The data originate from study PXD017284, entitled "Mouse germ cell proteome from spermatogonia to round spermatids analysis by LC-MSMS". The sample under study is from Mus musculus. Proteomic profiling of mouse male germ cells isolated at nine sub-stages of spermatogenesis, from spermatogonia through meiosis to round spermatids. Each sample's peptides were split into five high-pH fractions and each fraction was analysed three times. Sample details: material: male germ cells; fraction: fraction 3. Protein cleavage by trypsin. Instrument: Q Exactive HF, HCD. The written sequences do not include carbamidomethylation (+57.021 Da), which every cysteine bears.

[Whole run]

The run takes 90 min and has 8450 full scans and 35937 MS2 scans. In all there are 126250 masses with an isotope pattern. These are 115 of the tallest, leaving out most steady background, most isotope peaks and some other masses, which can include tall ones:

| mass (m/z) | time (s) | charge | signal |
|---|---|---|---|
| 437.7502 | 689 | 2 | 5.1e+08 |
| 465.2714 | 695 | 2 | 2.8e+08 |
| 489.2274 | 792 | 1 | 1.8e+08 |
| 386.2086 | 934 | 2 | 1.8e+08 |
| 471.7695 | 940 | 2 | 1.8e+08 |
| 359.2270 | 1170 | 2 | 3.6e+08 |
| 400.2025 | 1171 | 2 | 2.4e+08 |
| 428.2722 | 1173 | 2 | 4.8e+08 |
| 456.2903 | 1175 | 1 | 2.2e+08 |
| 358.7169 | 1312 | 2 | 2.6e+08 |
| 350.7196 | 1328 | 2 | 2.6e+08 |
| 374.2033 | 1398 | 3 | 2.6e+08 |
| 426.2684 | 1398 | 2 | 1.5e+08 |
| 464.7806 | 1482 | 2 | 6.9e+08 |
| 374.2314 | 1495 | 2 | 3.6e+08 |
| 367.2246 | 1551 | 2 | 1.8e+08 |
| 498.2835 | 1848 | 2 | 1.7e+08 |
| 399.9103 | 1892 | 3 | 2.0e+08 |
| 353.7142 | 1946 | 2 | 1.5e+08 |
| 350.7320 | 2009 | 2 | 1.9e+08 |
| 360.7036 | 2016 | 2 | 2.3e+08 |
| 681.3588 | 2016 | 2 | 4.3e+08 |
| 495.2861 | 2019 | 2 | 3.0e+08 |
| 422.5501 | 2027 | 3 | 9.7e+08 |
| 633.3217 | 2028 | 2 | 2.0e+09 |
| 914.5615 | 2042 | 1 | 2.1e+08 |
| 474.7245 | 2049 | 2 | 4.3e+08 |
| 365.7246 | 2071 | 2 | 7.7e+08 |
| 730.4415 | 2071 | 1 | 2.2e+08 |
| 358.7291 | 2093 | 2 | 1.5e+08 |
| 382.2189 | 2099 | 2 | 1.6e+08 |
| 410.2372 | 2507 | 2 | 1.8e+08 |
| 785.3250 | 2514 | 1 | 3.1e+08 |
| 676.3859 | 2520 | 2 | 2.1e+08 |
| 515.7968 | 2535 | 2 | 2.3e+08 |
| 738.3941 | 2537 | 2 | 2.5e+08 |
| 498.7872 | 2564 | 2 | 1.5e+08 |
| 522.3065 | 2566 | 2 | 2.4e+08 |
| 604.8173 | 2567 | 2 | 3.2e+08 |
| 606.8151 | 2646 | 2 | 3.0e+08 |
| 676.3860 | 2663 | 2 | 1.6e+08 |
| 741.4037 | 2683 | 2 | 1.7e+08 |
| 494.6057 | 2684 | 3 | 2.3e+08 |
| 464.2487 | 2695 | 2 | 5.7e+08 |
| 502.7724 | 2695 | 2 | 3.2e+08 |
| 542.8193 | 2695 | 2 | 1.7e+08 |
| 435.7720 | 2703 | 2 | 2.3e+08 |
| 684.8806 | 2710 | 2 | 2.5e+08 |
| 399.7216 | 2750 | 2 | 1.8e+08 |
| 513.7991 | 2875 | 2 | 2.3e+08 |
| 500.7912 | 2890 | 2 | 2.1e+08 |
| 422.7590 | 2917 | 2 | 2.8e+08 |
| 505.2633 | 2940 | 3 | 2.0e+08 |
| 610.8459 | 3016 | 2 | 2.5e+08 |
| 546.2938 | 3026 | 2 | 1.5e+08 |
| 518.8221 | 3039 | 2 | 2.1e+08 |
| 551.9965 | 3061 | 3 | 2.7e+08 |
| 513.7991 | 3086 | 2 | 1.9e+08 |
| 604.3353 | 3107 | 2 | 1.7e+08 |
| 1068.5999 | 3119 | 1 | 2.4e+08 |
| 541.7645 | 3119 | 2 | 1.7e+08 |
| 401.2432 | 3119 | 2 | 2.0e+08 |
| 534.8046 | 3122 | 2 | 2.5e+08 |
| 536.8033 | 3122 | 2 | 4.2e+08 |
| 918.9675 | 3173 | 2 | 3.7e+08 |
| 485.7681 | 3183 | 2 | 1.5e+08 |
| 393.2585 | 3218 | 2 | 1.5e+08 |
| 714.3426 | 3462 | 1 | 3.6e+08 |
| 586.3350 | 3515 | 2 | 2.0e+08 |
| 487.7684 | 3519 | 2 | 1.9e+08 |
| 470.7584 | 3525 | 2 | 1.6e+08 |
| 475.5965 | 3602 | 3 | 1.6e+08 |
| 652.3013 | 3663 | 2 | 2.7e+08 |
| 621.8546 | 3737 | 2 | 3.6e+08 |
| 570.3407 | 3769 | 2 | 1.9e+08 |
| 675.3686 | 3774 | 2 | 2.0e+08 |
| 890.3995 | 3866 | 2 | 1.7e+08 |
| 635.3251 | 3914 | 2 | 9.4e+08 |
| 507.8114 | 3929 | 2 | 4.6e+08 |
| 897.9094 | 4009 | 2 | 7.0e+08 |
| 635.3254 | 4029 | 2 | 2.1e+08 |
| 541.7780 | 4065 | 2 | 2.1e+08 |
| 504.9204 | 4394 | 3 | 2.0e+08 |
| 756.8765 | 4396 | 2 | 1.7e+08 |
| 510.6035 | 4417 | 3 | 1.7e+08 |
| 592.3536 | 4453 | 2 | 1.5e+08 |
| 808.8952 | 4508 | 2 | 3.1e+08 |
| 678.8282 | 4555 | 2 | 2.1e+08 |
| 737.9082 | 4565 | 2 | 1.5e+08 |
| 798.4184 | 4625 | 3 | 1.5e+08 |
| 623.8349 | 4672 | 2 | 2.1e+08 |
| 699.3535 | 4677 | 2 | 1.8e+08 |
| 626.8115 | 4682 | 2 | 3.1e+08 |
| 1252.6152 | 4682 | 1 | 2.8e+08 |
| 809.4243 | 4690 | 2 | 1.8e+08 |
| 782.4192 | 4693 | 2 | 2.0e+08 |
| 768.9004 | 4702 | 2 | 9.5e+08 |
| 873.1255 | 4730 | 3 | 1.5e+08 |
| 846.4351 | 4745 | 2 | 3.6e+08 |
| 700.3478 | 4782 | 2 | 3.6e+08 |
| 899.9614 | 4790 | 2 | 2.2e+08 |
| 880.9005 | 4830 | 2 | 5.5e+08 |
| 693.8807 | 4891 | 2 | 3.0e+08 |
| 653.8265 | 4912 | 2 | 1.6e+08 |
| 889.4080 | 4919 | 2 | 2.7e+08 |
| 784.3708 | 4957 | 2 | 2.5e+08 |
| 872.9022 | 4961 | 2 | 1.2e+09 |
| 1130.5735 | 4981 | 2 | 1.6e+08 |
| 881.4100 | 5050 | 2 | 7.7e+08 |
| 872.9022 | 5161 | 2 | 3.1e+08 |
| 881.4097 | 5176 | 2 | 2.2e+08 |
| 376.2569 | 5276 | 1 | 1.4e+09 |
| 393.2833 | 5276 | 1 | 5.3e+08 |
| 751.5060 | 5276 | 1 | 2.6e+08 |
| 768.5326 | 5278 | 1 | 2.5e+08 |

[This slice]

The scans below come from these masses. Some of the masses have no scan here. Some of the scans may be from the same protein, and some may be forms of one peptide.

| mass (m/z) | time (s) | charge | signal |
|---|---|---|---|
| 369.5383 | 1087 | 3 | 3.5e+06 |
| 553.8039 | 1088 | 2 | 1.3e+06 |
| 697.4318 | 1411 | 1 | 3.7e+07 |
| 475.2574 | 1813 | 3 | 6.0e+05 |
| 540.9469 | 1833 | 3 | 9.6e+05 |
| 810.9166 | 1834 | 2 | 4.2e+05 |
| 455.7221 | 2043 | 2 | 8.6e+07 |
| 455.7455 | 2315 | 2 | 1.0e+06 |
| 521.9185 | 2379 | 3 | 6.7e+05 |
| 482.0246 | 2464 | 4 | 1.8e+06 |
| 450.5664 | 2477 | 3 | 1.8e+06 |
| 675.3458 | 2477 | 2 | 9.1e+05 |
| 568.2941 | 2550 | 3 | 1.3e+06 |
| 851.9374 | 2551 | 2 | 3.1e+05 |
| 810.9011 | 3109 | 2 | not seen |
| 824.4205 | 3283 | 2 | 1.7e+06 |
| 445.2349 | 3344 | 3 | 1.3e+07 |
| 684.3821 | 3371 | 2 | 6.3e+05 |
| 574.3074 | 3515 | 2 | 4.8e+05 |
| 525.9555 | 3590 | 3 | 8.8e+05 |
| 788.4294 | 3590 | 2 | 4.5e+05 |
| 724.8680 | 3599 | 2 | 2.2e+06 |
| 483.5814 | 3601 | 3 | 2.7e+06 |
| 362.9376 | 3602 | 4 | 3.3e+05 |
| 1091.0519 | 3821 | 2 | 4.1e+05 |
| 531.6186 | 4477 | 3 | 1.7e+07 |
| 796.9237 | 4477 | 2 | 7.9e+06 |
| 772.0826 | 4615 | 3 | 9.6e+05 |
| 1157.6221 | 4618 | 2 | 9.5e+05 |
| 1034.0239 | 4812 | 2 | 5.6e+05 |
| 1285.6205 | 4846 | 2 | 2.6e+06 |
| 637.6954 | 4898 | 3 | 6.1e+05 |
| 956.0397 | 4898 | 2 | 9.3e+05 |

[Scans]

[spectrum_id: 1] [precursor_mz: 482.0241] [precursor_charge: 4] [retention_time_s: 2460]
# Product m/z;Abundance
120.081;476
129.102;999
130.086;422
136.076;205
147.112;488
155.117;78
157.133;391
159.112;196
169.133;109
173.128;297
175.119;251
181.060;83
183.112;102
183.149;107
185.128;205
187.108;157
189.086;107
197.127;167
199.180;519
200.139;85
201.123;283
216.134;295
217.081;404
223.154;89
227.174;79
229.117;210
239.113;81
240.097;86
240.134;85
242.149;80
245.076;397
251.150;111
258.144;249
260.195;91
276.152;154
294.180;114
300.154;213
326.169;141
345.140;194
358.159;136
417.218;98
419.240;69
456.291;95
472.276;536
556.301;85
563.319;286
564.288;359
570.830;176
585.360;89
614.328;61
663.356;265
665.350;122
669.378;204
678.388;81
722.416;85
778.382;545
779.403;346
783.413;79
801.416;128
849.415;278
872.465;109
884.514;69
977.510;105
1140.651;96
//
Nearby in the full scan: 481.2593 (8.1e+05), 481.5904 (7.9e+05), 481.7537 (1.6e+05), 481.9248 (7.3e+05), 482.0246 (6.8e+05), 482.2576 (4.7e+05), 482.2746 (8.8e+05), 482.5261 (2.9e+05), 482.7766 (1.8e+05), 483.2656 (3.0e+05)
Peptide call: KEVVNIQTWINKPDIK (0.80)
Marked peaks:
y1	147.112
y2	260.195
y4	472.276
y11 2+	678.388
b2	258.144
b11 2+	663.356
y1-H2O	129.102
y1-NH3	130.086
y11-H2O 2+	669.378
b2-H2O	240.134
Apparently also in the isolation window: LADVFNQR (2+), giving y1 175.119, b2 185.128, b3 300.154, y3 417.218, y4 564.288, y6 778.382, y7 849.415

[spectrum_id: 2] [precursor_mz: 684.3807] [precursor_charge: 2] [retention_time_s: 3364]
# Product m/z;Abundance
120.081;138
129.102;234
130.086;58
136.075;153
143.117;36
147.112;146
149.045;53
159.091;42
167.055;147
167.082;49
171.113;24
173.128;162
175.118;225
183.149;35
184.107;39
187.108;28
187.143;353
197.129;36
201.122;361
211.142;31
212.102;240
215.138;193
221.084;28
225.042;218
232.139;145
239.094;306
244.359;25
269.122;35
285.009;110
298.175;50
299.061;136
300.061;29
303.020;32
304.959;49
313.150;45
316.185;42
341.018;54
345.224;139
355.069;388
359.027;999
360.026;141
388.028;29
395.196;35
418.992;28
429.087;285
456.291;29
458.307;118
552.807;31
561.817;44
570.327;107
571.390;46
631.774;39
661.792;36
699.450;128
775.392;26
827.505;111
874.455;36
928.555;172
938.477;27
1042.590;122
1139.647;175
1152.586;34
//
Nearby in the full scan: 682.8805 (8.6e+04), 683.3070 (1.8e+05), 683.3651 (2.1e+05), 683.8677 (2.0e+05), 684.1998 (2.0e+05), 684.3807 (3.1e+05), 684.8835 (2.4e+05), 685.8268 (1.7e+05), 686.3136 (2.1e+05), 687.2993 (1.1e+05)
Peptide call: DIPNTQQIIIGR (0.99)
Marked peaks:
y1	175.118
y2	232.139
y3	345.224
y4	458.307
y5	571.390
y6	699.450
y7	827.505
y8	928.555
y9	1042.590
y10	1139.647
y10 2+	570.327
y10-NH3 2+	561.817
a2	201.122
a3	298.175
int. PNT	313.150

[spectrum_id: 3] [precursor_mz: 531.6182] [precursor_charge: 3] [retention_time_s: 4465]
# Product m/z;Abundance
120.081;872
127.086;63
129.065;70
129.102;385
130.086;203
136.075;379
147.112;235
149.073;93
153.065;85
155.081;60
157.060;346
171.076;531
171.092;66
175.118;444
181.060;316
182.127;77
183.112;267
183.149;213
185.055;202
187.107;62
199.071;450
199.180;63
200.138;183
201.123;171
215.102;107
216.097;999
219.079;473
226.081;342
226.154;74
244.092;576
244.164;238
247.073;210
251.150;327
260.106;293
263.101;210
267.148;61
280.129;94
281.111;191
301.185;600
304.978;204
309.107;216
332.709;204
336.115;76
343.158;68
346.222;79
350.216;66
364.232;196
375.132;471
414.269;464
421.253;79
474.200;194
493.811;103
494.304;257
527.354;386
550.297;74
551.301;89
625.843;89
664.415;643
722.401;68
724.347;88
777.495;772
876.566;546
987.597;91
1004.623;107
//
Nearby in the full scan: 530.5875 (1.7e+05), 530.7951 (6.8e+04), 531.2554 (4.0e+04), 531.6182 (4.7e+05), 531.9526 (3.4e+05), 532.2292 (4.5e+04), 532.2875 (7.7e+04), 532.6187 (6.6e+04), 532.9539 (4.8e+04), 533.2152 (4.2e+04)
Peptide call: NEVDMQVLHLLGPK (0.99)
Marked peaks:
y1	147.112
y2	244.164
y3	301.185
y4	414.269
y5	527.354
y6	664.415
y6 2+	332.709
y7	777.495
y8	876.566
y9	1004.623
y11 2+	625.843
b2	244.092
b3	343.158
y1-H2O	129.102
y1-NH3	130.086
y2-H2O	226.154
y9-NH3	987.597
y9-NH3 2+	494.304
b2-H2O	226.081
a2	216.097
int. GP-CO	127.086
int. GP	155.081
int. VD-CO	187.107
int. VD	215.102
int. DM-CO	219.079
int. DM	247.073
int. LH	251.150
int. MQ	260.106
int. VLH	350.216
int. LHL	364.232
int. DMQ	375.132
int. HLLG	421.253
int. VDMQ	474.200

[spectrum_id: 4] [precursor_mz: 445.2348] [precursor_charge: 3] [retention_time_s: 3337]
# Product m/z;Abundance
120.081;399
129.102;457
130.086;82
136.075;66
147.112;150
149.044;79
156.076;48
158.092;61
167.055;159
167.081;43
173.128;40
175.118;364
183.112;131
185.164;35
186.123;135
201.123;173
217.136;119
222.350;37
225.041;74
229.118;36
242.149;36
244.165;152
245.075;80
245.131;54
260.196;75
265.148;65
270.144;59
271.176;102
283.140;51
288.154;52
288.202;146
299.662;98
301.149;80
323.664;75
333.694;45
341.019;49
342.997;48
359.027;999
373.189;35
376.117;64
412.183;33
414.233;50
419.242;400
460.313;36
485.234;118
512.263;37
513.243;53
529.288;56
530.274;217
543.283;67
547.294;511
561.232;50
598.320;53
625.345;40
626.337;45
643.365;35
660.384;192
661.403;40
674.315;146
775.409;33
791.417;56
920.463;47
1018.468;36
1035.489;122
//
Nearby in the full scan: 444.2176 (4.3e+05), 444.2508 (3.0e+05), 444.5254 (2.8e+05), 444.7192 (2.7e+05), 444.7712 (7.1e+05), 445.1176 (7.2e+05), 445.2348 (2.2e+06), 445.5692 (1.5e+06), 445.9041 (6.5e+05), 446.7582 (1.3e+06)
Peptide call: IGKDEMLQMIR (0.99)
Marked peaks:
y1	175.118
y2	288.202
y3	419.242
y4	547.294
y5	660.384
y6	791.417
y7	920.463
y8	1035.489
b4	414.233
b6	674.315
y1-NH3	158.092
y2-NH3	271.176
y4-H2O	529.288
y4-NH3	530.274
y8-NH3	1018.468
int. GKD	301.149
int. MLQ	373.189
int. DEM	376.117

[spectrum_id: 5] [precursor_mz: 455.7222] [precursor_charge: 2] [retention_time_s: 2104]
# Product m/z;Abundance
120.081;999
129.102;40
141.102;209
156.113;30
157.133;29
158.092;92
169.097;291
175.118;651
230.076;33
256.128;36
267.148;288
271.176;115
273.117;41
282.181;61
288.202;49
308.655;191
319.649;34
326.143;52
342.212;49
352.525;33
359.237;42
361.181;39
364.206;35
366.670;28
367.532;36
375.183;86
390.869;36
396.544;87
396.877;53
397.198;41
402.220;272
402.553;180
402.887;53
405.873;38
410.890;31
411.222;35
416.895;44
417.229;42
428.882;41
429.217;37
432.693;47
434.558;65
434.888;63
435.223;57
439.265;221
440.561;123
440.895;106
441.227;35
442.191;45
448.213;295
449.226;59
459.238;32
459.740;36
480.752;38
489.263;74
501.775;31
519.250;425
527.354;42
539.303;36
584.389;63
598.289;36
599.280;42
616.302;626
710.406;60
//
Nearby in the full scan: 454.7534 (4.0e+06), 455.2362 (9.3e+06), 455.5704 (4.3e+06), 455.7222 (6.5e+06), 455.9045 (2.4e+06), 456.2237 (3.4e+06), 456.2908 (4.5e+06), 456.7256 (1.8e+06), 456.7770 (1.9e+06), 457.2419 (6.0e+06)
Peptide call: FFPASADR (0.99)
Marked peaks:
y1	175.118
y3	361.181
y4	448.213
y5	519.250
y6	616.302
y6 2+	308.655
y1-NH3	158.092
y2-NH3	273.117
y6-H2O	598.289
y6-NH3	599.280
a2	267.148
int. PA-CO	141.102
int. PA	169.097
int. PAS	256.128
int. PASAD	442.191
imm. F	120.081

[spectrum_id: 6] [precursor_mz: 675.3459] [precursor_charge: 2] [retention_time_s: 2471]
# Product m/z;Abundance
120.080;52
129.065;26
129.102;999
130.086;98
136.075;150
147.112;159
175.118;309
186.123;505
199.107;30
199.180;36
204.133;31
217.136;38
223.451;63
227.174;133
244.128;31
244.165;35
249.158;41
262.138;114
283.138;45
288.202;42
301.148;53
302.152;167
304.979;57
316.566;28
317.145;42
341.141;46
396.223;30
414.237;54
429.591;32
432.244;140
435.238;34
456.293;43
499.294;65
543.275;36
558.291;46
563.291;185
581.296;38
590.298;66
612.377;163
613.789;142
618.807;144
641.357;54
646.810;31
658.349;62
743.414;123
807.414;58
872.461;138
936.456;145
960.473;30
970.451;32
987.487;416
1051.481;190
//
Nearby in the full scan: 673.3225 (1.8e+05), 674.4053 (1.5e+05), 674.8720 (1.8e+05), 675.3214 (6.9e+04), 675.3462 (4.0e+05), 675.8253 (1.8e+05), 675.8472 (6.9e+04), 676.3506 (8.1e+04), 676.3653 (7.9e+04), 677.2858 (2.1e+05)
Compared with scan 4, this peptide measures about 15.99 Da heavier. The peaks in common include that scan's b4, y1 and y2. Moved by the same mass: scan 4's y3 to 435.238, y4 to 563.291, y6 to 807.414, y7 to 936.456, y8 to 1051.481.
Peptide call: IGKDEMLQM(ox)IR (0.98)
Marked peaks:
y1	175.118
y2	288.202
y3	435.238
y4	563.291
y6	807.414
y7	936.456
y8	1051.481
y9 2+	590.298
y10 2+	618.807
b4	414.237
b5	543.275
y4-CH4SO	499.294
y5-CH4SO	612.377
y7-CH4SO	872.461
y8-CH4SO	987.487
y9-CH4SO 2+	558.291
y9-H2O 2+	581.296
b4-H2O	396.223
int. GKD	301.148

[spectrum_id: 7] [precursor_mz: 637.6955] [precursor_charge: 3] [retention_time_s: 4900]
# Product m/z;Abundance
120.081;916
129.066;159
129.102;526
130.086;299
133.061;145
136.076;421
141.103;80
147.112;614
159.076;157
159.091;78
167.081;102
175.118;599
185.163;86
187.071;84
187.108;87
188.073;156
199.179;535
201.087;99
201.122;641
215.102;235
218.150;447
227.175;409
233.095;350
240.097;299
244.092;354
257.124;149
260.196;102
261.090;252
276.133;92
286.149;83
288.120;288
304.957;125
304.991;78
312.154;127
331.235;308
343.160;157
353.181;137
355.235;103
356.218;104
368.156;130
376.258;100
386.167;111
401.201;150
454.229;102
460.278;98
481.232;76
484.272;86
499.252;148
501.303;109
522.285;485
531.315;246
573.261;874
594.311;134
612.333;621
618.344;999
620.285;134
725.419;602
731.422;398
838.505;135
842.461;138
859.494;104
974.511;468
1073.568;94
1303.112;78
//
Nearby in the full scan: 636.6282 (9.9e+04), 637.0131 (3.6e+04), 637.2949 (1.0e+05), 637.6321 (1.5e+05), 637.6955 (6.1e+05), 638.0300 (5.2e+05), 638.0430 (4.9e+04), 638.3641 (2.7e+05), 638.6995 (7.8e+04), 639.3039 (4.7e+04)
Peptide call: IIEQQLLVDQLSAELAK (0.99)
Marked peaks:
y1	147.112
y2	218.150
y3	331.235
y4	460.278
y5	531.315
y6	618.344
y7	731.422
y8	859.494
y9	974.511
y10	1073.568
b2	227.175
b3	356.218
b4	484.272
b5	612.333
b6	725.419
b7	838.505
y1-H2O	129.102
y1-NH3	130.086
y2-NH3	201.122
y8-NH3	842.461
a2	199.179
int. SA	159.076
int. VD-CO	187.108
int. AE	201.087
int. VD	215.102
int. DQ	244.092
int. QQ	257.124
int. SAE	288.120
int. VDQ	343.160
int. QLL	355.235
int. EQQ-H2O	368.156
int. EQQ	386.167
int. LSAE	401.201
int. IEQQ	499.252

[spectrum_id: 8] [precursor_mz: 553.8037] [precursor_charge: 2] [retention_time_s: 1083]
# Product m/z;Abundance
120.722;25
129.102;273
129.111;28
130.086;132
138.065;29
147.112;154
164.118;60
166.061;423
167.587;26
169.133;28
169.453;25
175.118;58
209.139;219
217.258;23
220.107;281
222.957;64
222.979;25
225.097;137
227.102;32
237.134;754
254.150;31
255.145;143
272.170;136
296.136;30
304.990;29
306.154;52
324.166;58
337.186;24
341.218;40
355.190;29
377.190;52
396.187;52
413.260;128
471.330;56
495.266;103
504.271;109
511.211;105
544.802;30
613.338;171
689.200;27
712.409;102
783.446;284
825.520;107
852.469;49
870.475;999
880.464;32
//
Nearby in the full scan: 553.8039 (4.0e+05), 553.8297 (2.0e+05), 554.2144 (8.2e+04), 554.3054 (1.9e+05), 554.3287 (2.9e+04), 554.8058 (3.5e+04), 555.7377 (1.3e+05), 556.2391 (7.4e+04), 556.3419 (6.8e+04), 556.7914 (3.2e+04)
Peptide call: VHSAVGQGVPR (0.99)
Marked peaks:
y1	175.118
y2	272.170
y6	613.338
y7	712.409
y8	783.446
y9	870.475
y10 2+	504.271
b2	237.134
b3	324.166
y2-NH3	255.145
y9-H2O	852.469
y10-H2O 2+	495.266
b3-H2O	306.154
b4-H2O	377.190
a2	209.139
precursor-H2O 2+	544.802
int. HS	225.097
int. GVP	254.150
int. HSA	296.136

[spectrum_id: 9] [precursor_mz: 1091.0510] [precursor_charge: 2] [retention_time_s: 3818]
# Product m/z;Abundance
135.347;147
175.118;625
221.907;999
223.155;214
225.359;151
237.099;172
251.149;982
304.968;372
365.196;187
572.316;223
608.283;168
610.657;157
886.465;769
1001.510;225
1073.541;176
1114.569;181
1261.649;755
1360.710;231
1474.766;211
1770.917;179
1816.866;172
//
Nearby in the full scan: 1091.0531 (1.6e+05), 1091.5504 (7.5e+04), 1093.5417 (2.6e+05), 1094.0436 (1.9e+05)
Peptide call: LHNQDVNVFLDSNLPQATR (0.99)
Marked peaks:
y1	175.118
y5	572.316
y8	886.465
y9	1001.510
y10	1114.569
y11	1261.649
y12	1360.710
y13	1474.766
b2	251.149
b3	365.196
b5	608.283
b16-H2O	1816.866
a2	223.155

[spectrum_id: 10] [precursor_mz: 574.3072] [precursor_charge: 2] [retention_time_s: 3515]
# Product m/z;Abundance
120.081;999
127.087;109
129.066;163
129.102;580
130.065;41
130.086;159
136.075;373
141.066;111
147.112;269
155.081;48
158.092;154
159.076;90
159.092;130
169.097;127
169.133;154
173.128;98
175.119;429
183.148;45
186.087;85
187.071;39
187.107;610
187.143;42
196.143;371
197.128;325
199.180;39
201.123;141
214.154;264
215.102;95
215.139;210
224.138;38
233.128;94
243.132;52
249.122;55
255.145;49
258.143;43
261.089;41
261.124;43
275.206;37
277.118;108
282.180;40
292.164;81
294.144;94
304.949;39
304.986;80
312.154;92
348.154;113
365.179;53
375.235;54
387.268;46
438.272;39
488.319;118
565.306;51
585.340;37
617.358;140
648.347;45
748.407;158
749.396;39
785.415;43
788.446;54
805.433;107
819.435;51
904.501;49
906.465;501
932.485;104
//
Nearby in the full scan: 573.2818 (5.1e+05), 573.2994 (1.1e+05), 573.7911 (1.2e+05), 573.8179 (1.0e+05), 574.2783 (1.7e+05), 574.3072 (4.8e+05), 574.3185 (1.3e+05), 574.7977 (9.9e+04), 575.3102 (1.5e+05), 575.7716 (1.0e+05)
Peptide call: QISAMELSLR (0.99)
Marked peaks:
y1	175.119
y3	375.235
y4	488.319
y5	617.358
y6	748.407
y7	819.435
y8	906.465
y1-NH3	158.092
b2-H2O	224.138
b3-NH3	312.154
a2	214.154
precursor-H2O 2+	565.306

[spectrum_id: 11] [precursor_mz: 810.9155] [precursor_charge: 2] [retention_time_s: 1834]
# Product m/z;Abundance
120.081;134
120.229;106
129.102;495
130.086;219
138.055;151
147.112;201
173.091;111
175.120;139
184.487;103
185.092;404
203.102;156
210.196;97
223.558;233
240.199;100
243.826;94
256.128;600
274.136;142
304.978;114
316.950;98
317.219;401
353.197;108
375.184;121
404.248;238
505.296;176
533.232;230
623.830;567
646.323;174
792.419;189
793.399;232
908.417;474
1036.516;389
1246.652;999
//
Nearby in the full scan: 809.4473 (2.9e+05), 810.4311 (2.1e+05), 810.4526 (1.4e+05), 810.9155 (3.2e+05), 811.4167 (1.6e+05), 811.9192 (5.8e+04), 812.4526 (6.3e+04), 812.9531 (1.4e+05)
Peptide call: TTATPLKDNTQQFR (0.99)
Marked peaks:
y1	175.120
y6	793.399
y7	908.417
y8	1036.516
y10	1246.652
y10 2+	623.830
b2	203.102
b3	274.136
b4	375.184
b2-H2O	185.092
b3-H2O	256.128
int. TA	173.091
imm. F	120.081

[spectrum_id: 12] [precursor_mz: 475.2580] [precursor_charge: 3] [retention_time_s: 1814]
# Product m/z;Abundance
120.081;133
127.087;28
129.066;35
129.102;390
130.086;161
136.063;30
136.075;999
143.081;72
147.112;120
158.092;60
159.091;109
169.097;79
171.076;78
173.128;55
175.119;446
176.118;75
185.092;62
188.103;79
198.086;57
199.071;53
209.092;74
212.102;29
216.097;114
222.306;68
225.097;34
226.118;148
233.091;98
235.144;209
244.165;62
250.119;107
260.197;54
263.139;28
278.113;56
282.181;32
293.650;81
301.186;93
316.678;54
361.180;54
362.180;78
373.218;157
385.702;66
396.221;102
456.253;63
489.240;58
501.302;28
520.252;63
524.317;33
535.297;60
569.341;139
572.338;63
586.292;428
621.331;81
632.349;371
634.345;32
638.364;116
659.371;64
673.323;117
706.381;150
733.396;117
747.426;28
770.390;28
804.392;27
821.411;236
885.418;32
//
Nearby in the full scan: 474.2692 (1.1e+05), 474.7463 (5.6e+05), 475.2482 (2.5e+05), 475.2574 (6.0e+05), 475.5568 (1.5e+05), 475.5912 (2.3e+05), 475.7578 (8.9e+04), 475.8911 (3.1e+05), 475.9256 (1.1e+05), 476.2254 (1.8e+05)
Peptide call: NKPALNISPQADR (0.99)
Marked peaks:
y1	175.119
y3	361.180
y4	489.240
y5	586.292
y5 2+	293.650
y6	673.323
b5	524.317
b6	638.364
y1-NH3	158.092
b2-NH3	226.118
b6-NH3	621.331
int. PAL	282.181
int. PALN	396.221

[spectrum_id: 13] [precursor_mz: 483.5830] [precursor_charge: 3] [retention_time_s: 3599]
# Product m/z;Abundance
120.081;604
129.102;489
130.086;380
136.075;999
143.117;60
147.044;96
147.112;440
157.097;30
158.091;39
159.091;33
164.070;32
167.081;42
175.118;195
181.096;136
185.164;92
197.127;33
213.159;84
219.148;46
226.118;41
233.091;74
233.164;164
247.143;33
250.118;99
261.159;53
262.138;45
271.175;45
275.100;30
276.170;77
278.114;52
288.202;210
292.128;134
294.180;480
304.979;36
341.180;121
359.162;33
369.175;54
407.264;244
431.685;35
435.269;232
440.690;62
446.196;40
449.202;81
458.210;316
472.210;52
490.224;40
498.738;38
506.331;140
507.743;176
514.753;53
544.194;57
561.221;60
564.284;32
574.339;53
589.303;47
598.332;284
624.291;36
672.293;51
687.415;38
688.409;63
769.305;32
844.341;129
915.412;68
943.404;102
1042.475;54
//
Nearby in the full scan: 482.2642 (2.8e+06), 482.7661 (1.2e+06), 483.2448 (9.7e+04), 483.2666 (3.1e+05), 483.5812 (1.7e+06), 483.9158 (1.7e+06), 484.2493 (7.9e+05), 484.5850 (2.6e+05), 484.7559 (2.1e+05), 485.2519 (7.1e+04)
Peptide call: YQLDKDGVVLFK, carrying an aluminium ion in place of three protons (+23.958 Da) at an undetermined site (0.90)
Marked peaks:
y1	147.112
y2	294.180
y3	407.264
y4	506.331
b2	292.128
b4	544.194
b5	672.293
b7	844.341
b8	943.404
b8 2+	472.210
b9	1042.475
y1-H2O	129.102
y1-NH3	130.086
y2-H2O	276.170
b2-NH3	275.100
b6-H2O	769.305
a8	915.412
int. GV	157.097
int. VL-CO	185.164
int. VL	213.159
int. LF-CO	233.164
int. LF	261.159
imm. F	120.081
imm. Y	136.075

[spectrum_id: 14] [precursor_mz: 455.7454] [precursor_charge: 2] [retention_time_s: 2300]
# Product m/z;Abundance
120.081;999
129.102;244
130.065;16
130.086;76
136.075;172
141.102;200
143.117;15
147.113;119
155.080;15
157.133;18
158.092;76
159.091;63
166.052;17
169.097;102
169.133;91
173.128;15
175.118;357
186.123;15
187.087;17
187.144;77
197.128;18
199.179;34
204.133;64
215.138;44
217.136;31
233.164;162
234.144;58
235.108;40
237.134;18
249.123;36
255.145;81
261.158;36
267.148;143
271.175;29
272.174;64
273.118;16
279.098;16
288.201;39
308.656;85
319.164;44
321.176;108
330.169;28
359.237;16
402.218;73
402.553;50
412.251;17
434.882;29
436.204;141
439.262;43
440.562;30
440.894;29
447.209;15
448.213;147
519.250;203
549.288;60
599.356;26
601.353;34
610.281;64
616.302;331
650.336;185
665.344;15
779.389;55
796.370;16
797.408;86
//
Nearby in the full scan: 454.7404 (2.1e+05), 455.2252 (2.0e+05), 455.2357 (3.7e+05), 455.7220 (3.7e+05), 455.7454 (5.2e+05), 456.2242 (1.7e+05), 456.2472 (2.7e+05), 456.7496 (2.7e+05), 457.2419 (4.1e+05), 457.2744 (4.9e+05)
Peptide call: IFTIDSSK (0.99)
Marked peaks:
y1	147.113
y2	234.144
y3	321.176
y4	436.204
y5	549.288
y6	650.336
y7	797.408
b2	261.158
y1-H2O	129.102
y1-NH3	130.086
y7-H2O	779.389
a2	233.164
imm. F	120.081

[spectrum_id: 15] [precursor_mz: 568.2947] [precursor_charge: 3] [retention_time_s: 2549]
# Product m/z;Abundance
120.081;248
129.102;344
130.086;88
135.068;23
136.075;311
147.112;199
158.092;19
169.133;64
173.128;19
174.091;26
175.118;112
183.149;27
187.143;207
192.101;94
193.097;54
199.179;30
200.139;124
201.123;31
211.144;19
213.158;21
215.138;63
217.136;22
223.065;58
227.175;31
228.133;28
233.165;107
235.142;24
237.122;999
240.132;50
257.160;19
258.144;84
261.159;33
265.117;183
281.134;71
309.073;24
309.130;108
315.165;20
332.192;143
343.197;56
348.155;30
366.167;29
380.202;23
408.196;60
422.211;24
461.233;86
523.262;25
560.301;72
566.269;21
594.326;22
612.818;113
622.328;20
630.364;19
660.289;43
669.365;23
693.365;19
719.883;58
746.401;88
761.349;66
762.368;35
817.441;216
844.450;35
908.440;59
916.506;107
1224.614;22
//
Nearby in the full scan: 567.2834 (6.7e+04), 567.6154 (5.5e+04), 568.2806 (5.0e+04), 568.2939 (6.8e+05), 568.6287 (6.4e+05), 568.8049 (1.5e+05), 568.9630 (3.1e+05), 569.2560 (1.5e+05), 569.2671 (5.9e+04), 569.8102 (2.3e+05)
Peptide call: TYTIGGGHVASVVEGQK (0.99)
Marked peaks:
y1	147.112
y3	332.192
y4	461.233
y5	560.301
y7	746.401
y8	817.441
y9	916.506
y13 2+	612.818
y14 2+	669.365
y15 2+	719.883
b2	265.117
b3	366.167
y1-H2O	129.102
y1-NH3	130.086
y2-H2O	257.160
y2-NH3	258.144
y3-NH3	315.165
b3-H2O	348.155
a2	237.122
int. TI-CO	187.143
int. TI	215.138
int. IGG	228.133
int. GGGH	309.130
imm. Y	136.075

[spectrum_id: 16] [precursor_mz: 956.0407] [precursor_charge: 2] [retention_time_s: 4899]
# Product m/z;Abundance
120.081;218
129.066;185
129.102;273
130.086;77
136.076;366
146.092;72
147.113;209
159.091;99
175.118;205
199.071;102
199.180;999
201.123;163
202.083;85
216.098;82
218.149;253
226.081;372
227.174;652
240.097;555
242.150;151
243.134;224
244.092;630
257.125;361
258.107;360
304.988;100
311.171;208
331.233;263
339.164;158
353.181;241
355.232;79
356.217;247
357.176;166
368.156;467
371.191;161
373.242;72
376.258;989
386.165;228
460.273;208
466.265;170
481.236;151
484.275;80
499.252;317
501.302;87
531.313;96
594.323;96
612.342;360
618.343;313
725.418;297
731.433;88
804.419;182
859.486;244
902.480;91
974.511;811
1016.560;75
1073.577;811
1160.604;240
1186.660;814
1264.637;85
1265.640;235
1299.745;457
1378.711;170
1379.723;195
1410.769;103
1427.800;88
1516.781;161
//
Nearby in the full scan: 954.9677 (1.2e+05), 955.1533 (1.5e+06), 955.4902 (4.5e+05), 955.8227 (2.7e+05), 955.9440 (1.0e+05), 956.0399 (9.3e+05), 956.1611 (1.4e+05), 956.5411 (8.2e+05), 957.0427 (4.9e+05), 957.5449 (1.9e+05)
The same neutral mass as scan 7, at another charge and at about the same time. Recurring here: that scan's y3, y4, y5, y6, y7, y8, y9 and y10.
Peptide call: IIEQQLLVDQLSAELAK (0.99)
Marked peaks:
y1	147.113
y2	218.149
y3	331.233
y4	460.273
y5	531.313
y6	618.343
y7	731.433
y8	859.486
y9	974.511
y10	1073.577
y11	1186.660
y12	1299.745
y13	1427.800
b2	227.174
b3	356.217
b4	484.275
b5	612.342
b6	725.418
y1-H2O	129.102
y1-NH3	130.086
y2-NH3	201.123
y13-NH3	1410.769
b4-H2O	466.265
b5-H2O	594.323
a2	199.180
int. DQ-CO	216.098
int. EQ-H2O	240.097
int. QL	242.150
int. IE	243.134
int. DQ	244.092
int. QQ	257.125
int. EQ	258.107
int. IEQ-H2O	353.181
int. QLL	355.232
int. DQL	357.176
int. EQQ-H2O	368.156
int. IEQ	371.191
int. EQQ	386.165
int. IEQQ	499.252

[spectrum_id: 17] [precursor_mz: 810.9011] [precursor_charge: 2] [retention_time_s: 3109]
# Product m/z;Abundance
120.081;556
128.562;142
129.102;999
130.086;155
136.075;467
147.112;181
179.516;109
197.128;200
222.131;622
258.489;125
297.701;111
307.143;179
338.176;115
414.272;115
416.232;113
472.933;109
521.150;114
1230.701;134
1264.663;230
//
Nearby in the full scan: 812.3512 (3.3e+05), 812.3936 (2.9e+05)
Peptide call: no confident match

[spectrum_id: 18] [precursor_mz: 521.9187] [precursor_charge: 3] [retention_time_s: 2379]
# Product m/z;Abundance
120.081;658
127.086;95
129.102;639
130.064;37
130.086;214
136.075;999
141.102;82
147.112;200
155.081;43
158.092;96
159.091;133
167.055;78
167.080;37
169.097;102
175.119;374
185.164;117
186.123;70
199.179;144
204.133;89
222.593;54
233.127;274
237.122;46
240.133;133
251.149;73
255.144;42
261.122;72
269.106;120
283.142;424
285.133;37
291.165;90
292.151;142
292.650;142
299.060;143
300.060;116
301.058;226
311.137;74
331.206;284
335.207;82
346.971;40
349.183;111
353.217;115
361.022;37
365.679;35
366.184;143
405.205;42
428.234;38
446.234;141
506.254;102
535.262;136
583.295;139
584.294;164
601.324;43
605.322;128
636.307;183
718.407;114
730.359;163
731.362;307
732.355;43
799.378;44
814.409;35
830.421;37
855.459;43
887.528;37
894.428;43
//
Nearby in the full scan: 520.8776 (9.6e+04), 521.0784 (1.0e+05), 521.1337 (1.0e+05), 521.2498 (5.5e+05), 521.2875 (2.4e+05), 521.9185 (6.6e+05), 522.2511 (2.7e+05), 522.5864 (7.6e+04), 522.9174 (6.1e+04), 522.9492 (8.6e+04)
Peptide call: PYTTDMHLVTNSGK (0.99)
Marked peaks:
y1	147.112
y2	204.133
y3	291.165
y4	405.205
y5	506.254
y6	605.322
y7	718.407
y8	855.459
y8 2+	428.234
b2	261.122
y1-H2O	129.102
y1-NH3	130.086
y2-H2O	186.123
a2	233.127
imm. Y	136.075

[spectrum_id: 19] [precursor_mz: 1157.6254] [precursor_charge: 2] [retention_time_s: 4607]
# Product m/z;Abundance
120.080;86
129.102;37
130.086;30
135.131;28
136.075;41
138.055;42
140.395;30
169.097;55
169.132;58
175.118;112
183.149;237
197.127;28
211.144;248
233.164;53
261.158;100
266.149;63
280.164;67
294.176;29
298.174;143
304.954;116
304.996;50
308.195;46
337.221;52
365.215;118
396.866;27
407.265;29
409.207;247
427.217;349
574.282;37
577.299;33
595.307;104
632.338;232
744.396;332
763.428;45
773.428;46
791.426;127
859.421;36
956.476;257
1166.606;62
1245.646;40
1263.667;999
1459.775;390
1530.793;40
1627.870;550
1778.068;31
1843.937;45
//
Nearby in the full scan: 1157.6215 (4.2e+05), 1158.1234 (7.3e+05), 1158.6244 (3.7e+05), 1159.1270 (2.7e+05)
Peptide call: FIPLSEPAPVPPIPN(deam)EQQLAR (0.99)
Marked peaks:
y1	175.118
y6	744.396
y7	859.421
y8	956.476
y10	1166.606
y11	1263.667
y11 2+	632.338
y13	1459.775
y15	1627.870
y17	1843.937
b2	261.158
y11-H2O	1245.646
a2	233.164
int. PA	169.097
int. PV-CO	169.132
int. IP-CO	183.149
int. PV	197.127
int. IP	211.144
int. PAP	266.149
int. PLS-H2O	280.164
int. PLS	298.174
int. PPI	308.195
int. PAPV	365.215
int. VPPI	407.265
int. PLSE	427.217
int. PLSEPA	595.307
imm. F	120.080

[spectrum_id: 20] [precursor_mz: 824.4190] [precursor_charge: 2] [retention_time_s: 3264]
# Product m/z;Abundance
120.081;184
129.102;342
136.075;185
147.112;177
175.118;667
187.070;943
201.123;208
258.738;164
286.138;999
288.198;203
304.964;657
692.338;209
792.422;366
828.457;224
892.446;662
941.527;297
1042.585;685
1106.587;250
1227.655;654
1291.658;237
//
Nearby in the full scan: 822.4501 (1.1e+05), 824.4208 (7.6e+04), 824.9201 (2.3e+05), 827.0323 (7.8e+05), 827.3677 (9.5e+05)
Peptide call: GEVAGQTLSLM(ox)EQLR (0.99)
Marked peaks:
y1	175.118
y2	288.198
y5	692.338
y7	892.446
y9	1106.587
y11	1291.658
b2	187.070
b3	286.138
y7-CH4SO	828.457
y9-CH4SO	1042.585
y11-CH4SO	1227.655
precursor-CH4SO 2+	792.422
int. LS	201.123

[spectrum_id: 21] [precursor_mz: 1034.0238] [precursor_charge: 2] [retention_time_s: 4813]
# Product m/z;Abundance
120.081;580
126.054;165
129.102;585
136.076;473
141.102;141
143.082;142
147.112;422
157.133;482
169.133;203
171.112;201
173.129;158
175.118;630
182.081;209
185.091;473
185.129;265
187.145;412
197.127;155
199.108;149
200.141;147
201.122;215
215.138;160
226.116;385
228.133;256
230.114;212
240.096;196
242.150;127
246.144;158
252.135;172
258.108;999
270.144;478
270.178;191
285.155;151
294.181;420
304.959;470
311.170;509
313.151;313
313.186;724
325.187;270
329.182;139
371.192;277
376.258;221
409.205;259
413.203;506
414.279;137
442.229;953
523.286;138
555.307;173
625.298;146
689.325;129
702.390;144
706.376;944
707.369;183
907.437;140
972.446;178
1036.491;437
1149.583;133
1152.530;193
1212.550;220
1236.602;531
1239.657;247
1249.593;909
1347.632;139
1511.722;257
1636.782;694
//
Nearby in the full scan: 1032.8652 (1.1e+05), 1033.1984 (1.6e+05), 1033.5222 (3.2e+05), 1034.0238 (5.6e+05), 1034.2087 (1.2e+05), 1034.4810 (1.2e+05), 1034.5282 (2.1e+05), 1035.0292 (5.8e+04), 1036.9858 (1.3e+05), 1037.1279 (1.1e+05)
Peptide call: AIQEIFQSISENPSIDFK selected as M+1 (0.99)
Marked peaks:
y1	147.112
y2	294.181
y3	409.205
y6	706.376
y9	1036.491
y10	1149.583
y11	1236.602
y13	1511.722
b2	185.129
b3	313.186
b4	442.229
b5	555.307
b6	702.390
y1-H2O	129.102
y12-NH3	1347.632
a2	157.133
int. QSI-H2O	311.170
int. QSI	329.182
int. IQE	371.192
int. PSID	413.203
imm. F	120.081

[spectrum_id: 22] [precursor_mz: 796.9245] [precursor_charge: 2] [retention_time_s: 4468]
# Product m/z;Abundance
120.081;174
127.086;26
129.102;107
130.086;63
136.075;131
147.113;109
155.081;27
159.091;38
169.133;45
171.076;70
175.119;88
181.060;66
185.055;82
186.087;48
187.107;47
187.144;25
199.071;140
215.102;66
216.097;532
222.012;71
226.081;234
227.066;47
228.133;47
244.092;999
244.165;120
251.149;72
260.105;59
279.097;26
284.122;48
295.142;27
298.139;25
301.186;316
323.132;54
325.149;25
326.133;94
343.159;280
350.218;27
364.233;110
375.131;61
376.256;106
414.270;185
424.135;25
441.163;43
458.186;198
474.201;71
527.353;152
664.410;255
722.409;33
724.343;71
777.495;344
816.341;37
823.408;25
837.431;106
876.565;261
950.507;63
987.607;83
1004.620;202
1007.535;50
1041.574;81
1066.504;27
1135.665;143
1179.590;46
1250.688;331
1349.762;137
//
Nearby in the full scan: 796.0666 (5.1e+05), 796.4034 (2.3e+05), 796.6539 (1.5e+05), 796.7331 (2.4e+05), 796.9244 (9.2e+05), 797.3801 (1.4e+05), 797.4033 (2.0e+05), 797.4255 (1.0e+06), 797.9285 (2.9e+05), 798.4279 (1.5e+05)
Same neutral mass as scan 3, in a different charge state and at about the same time. Shared peaks include scan 3's y2, y3, y4, y5, y6, y7, y8 and y9.
Peptide call: NEVDMQVLHLLGPK (0.99)
Marked peaks:
y1	147.113
y2	244.165
y3	301.186
y4	414.270
y5	527.353
y6	664.410
y7	777.495
y8	876.565
y9	1004.620
y10	1135.665
y11	1250.688
y12	1349.762
b2	244.092
b3	343.159
b4	458.186
b9	1066.504
b10	1179.590
y1-H2O	129.102
y1-NH3	130.086
b2-H2O	226.081
b2-NH3	227.066
b3-H2O	325.149
b3-NH3	326.133
b4-NH3	441.163
a2	216.097
int. GP-CO	127.086
int. GP	155.081
int. VD-CO	187.107
int. VD	215.102
int. QV	228.133
int. LH	251.149
int. MQ	260.105
int. VLH	350.218
int. LHL	364.233
int. DMQ	375.131
int. VDMQ	474.201

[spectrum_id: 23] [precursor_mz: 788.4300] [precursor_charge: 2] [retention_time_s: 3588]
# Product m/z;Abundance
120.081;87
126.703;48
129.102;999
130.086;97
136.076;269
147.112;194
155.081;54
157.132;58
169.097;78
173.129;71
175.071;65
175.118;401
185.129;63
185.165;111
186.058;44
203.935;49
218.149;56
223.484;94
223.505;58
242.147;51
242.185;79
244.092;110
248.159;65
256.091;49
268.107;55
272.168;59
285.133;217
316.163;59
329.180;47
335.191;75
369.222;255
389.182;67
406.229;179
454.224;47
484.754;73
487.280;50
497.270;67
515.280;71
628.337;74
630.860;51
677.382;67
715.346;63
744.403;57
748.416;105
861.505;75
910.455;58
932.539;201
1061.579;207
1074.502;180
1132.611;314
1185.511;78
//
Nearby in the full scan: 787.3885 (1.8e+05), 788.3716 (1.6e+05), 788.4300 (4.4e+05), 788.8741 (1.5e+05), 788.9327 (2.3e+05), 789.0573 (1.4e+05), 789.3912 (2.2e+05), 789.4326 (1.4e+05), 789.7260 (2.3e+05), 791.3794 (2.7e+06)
Peptide call: SDLKAEALASAIASTK (0.99)
Marked peaks:
y1	147.112
y2	248.159
y3	335.191
y4	406.229
y7	677.382
y8	748.416
y9	861.505
y10	932.539
y11	1061.579
y12	1132.611
y13 2+	630.860
b5	515.280
y1-H2O	129.102
y1-NH3	130.086
b5-H2O	497.270
b10-H2O 2+	484.754
a2	175.071
int. KAE	329.180

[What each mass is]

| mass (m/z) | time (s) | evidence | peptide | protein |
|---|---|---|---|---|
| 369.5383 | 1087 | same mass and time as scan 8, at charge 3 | VHSAVGQGVPR | Tbc1d1 |
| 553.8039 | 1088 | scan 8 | VHSAVGQGVPR | Tbc1d1 |
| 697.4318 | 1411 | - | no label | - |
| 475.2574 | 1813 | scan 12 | NKPALNISPQADR | Kif27 |
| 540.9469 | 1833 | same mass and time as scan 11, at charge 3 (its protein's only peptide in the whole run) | TTATPLKDNTQQFR | Npat (rests on one peptide) |
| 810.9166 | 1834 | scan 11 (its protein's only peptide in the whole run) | TTATPLKDNTQQFR | Npat (rests on one peptide) |
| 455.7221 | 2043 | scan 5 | FFPASADR | P4hb |
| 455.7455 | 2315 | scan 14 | IFTIDSSK | Swt1 |
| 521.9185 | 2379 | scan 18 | PYTTDMHLVTNSGK | Smarca5 |
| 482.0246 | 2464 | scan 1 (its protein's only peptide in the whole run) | KEVVNIQTWINKPDIK (uncertain) | Tbc1d23, if the peptide is right (rests on one peptide) |
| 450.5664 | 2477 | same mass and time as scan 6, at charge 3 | IGKDEMLQM(ox)IR | Smarca5 |
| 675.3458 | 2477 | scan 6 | IGKDEMLQM(ox)IR | Smarca5 |
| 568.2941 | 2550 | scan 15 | TYTIGGGHVASVVEGQK | Kif27 |
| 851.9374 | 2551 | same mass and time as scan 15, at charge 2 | TYTIGGGHVASVVEGQK | Kif27 |
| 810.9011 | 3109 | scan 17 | no label | - |
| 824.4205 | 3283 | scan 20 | GEVAGQTLSLM(ox)EQLR | Qars1 |
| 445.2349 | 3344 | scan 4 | IGKDEMLQMIR | Smarca5 |
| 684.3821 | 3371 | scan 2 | DIPNTQQIIIGR | Kif27 |
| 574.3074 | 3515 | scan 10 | QISAMELSLR | Kif27 |
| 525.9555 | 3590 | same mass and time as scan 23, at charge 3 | SDLKAEALASAIASTK | Armc1 |
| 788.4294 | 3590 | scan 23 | SDLKAEALASAIASTK | Armc1 |
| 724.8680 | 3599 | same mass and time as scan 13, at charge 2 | YQLDKDGVVLFK and an aluminium ion in place of three protons (+23.958 Da), position not fixed by the fragments | P4hb |
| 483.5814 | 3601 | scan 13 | YQLDKDGVVLFK and an aluminium ion in place of three protons (+23.958 Da), position not fixed by the fragments | P4hb |
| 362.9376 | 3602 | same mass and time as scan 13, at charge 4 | YQLDKDGVVLFK plus an aluminium ion in place of three protons (+23.958 Da), site not determined | P4hb |
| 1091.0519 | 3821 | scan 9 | LHNQDVNVFLDSNLPQATR | Swt1 |
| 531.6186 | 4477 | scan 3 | NEVDMQVLHLLGPK | Qars1 |
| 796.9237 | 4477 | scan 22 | NEVDMQVLHLLGPK | Qars1 |
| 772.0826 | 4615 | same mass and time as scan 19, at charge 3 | FIPLSEPAPVPPIPN(deam)EQQLAR | Cops8 |
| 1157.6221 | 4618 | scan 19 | FIPLSEPAPVPPIPN(deam)EQQLAR | Cops8 |
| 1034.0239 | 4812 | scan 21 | AIQEIFQSISENPSIDFK selected as M+1 | Kif27 |
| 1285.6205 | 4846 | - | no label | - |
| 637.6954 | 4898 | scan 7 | IIEQQLLVDQLSAELAK | Kif27 |
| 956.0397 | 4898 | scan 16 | IIEQQLLVDQLSAELAK | Kif27 |

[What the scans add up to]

- Scans 2, 7, 10, 12, 15, 16 and 21: 6 peptides of Kinesin-like protein KIF27 (Kif27, Q7M6Z4). These scans cover residues 30-41, 91-107, 113-130, 343-355, 538-554 and 1363-1372 of its 1394 residues.
- Scans 3, 20 and 22: 2 peptides of Glutamine--tRNA ligase (Qars1, Q8BML9). These scans cover residues 167-180 and 211-225 of its 775 residues.
- Scans 4, 6 and 18: 2 peptides of SWI/SNF-related matrix-associated actin-dependent regulator of chromatin subfamily A member 5 (Smarca5, Q91ZW3). These scans cover residues 470-483 and 644-654 of its 1051 residues.
- Scans 5 and 13: 2 peptides of Protein disulfide-isomerase (P4hb, P09103). These scans cover residues 198-209 and 447-454 of its 509 residues.
- Scans 9 and 14: 2 peptides of Transcriptional protein SWT1 (Swt1, Q9DBQ9). These scans cover residues 253-260 and 740-758 of its 907 residues.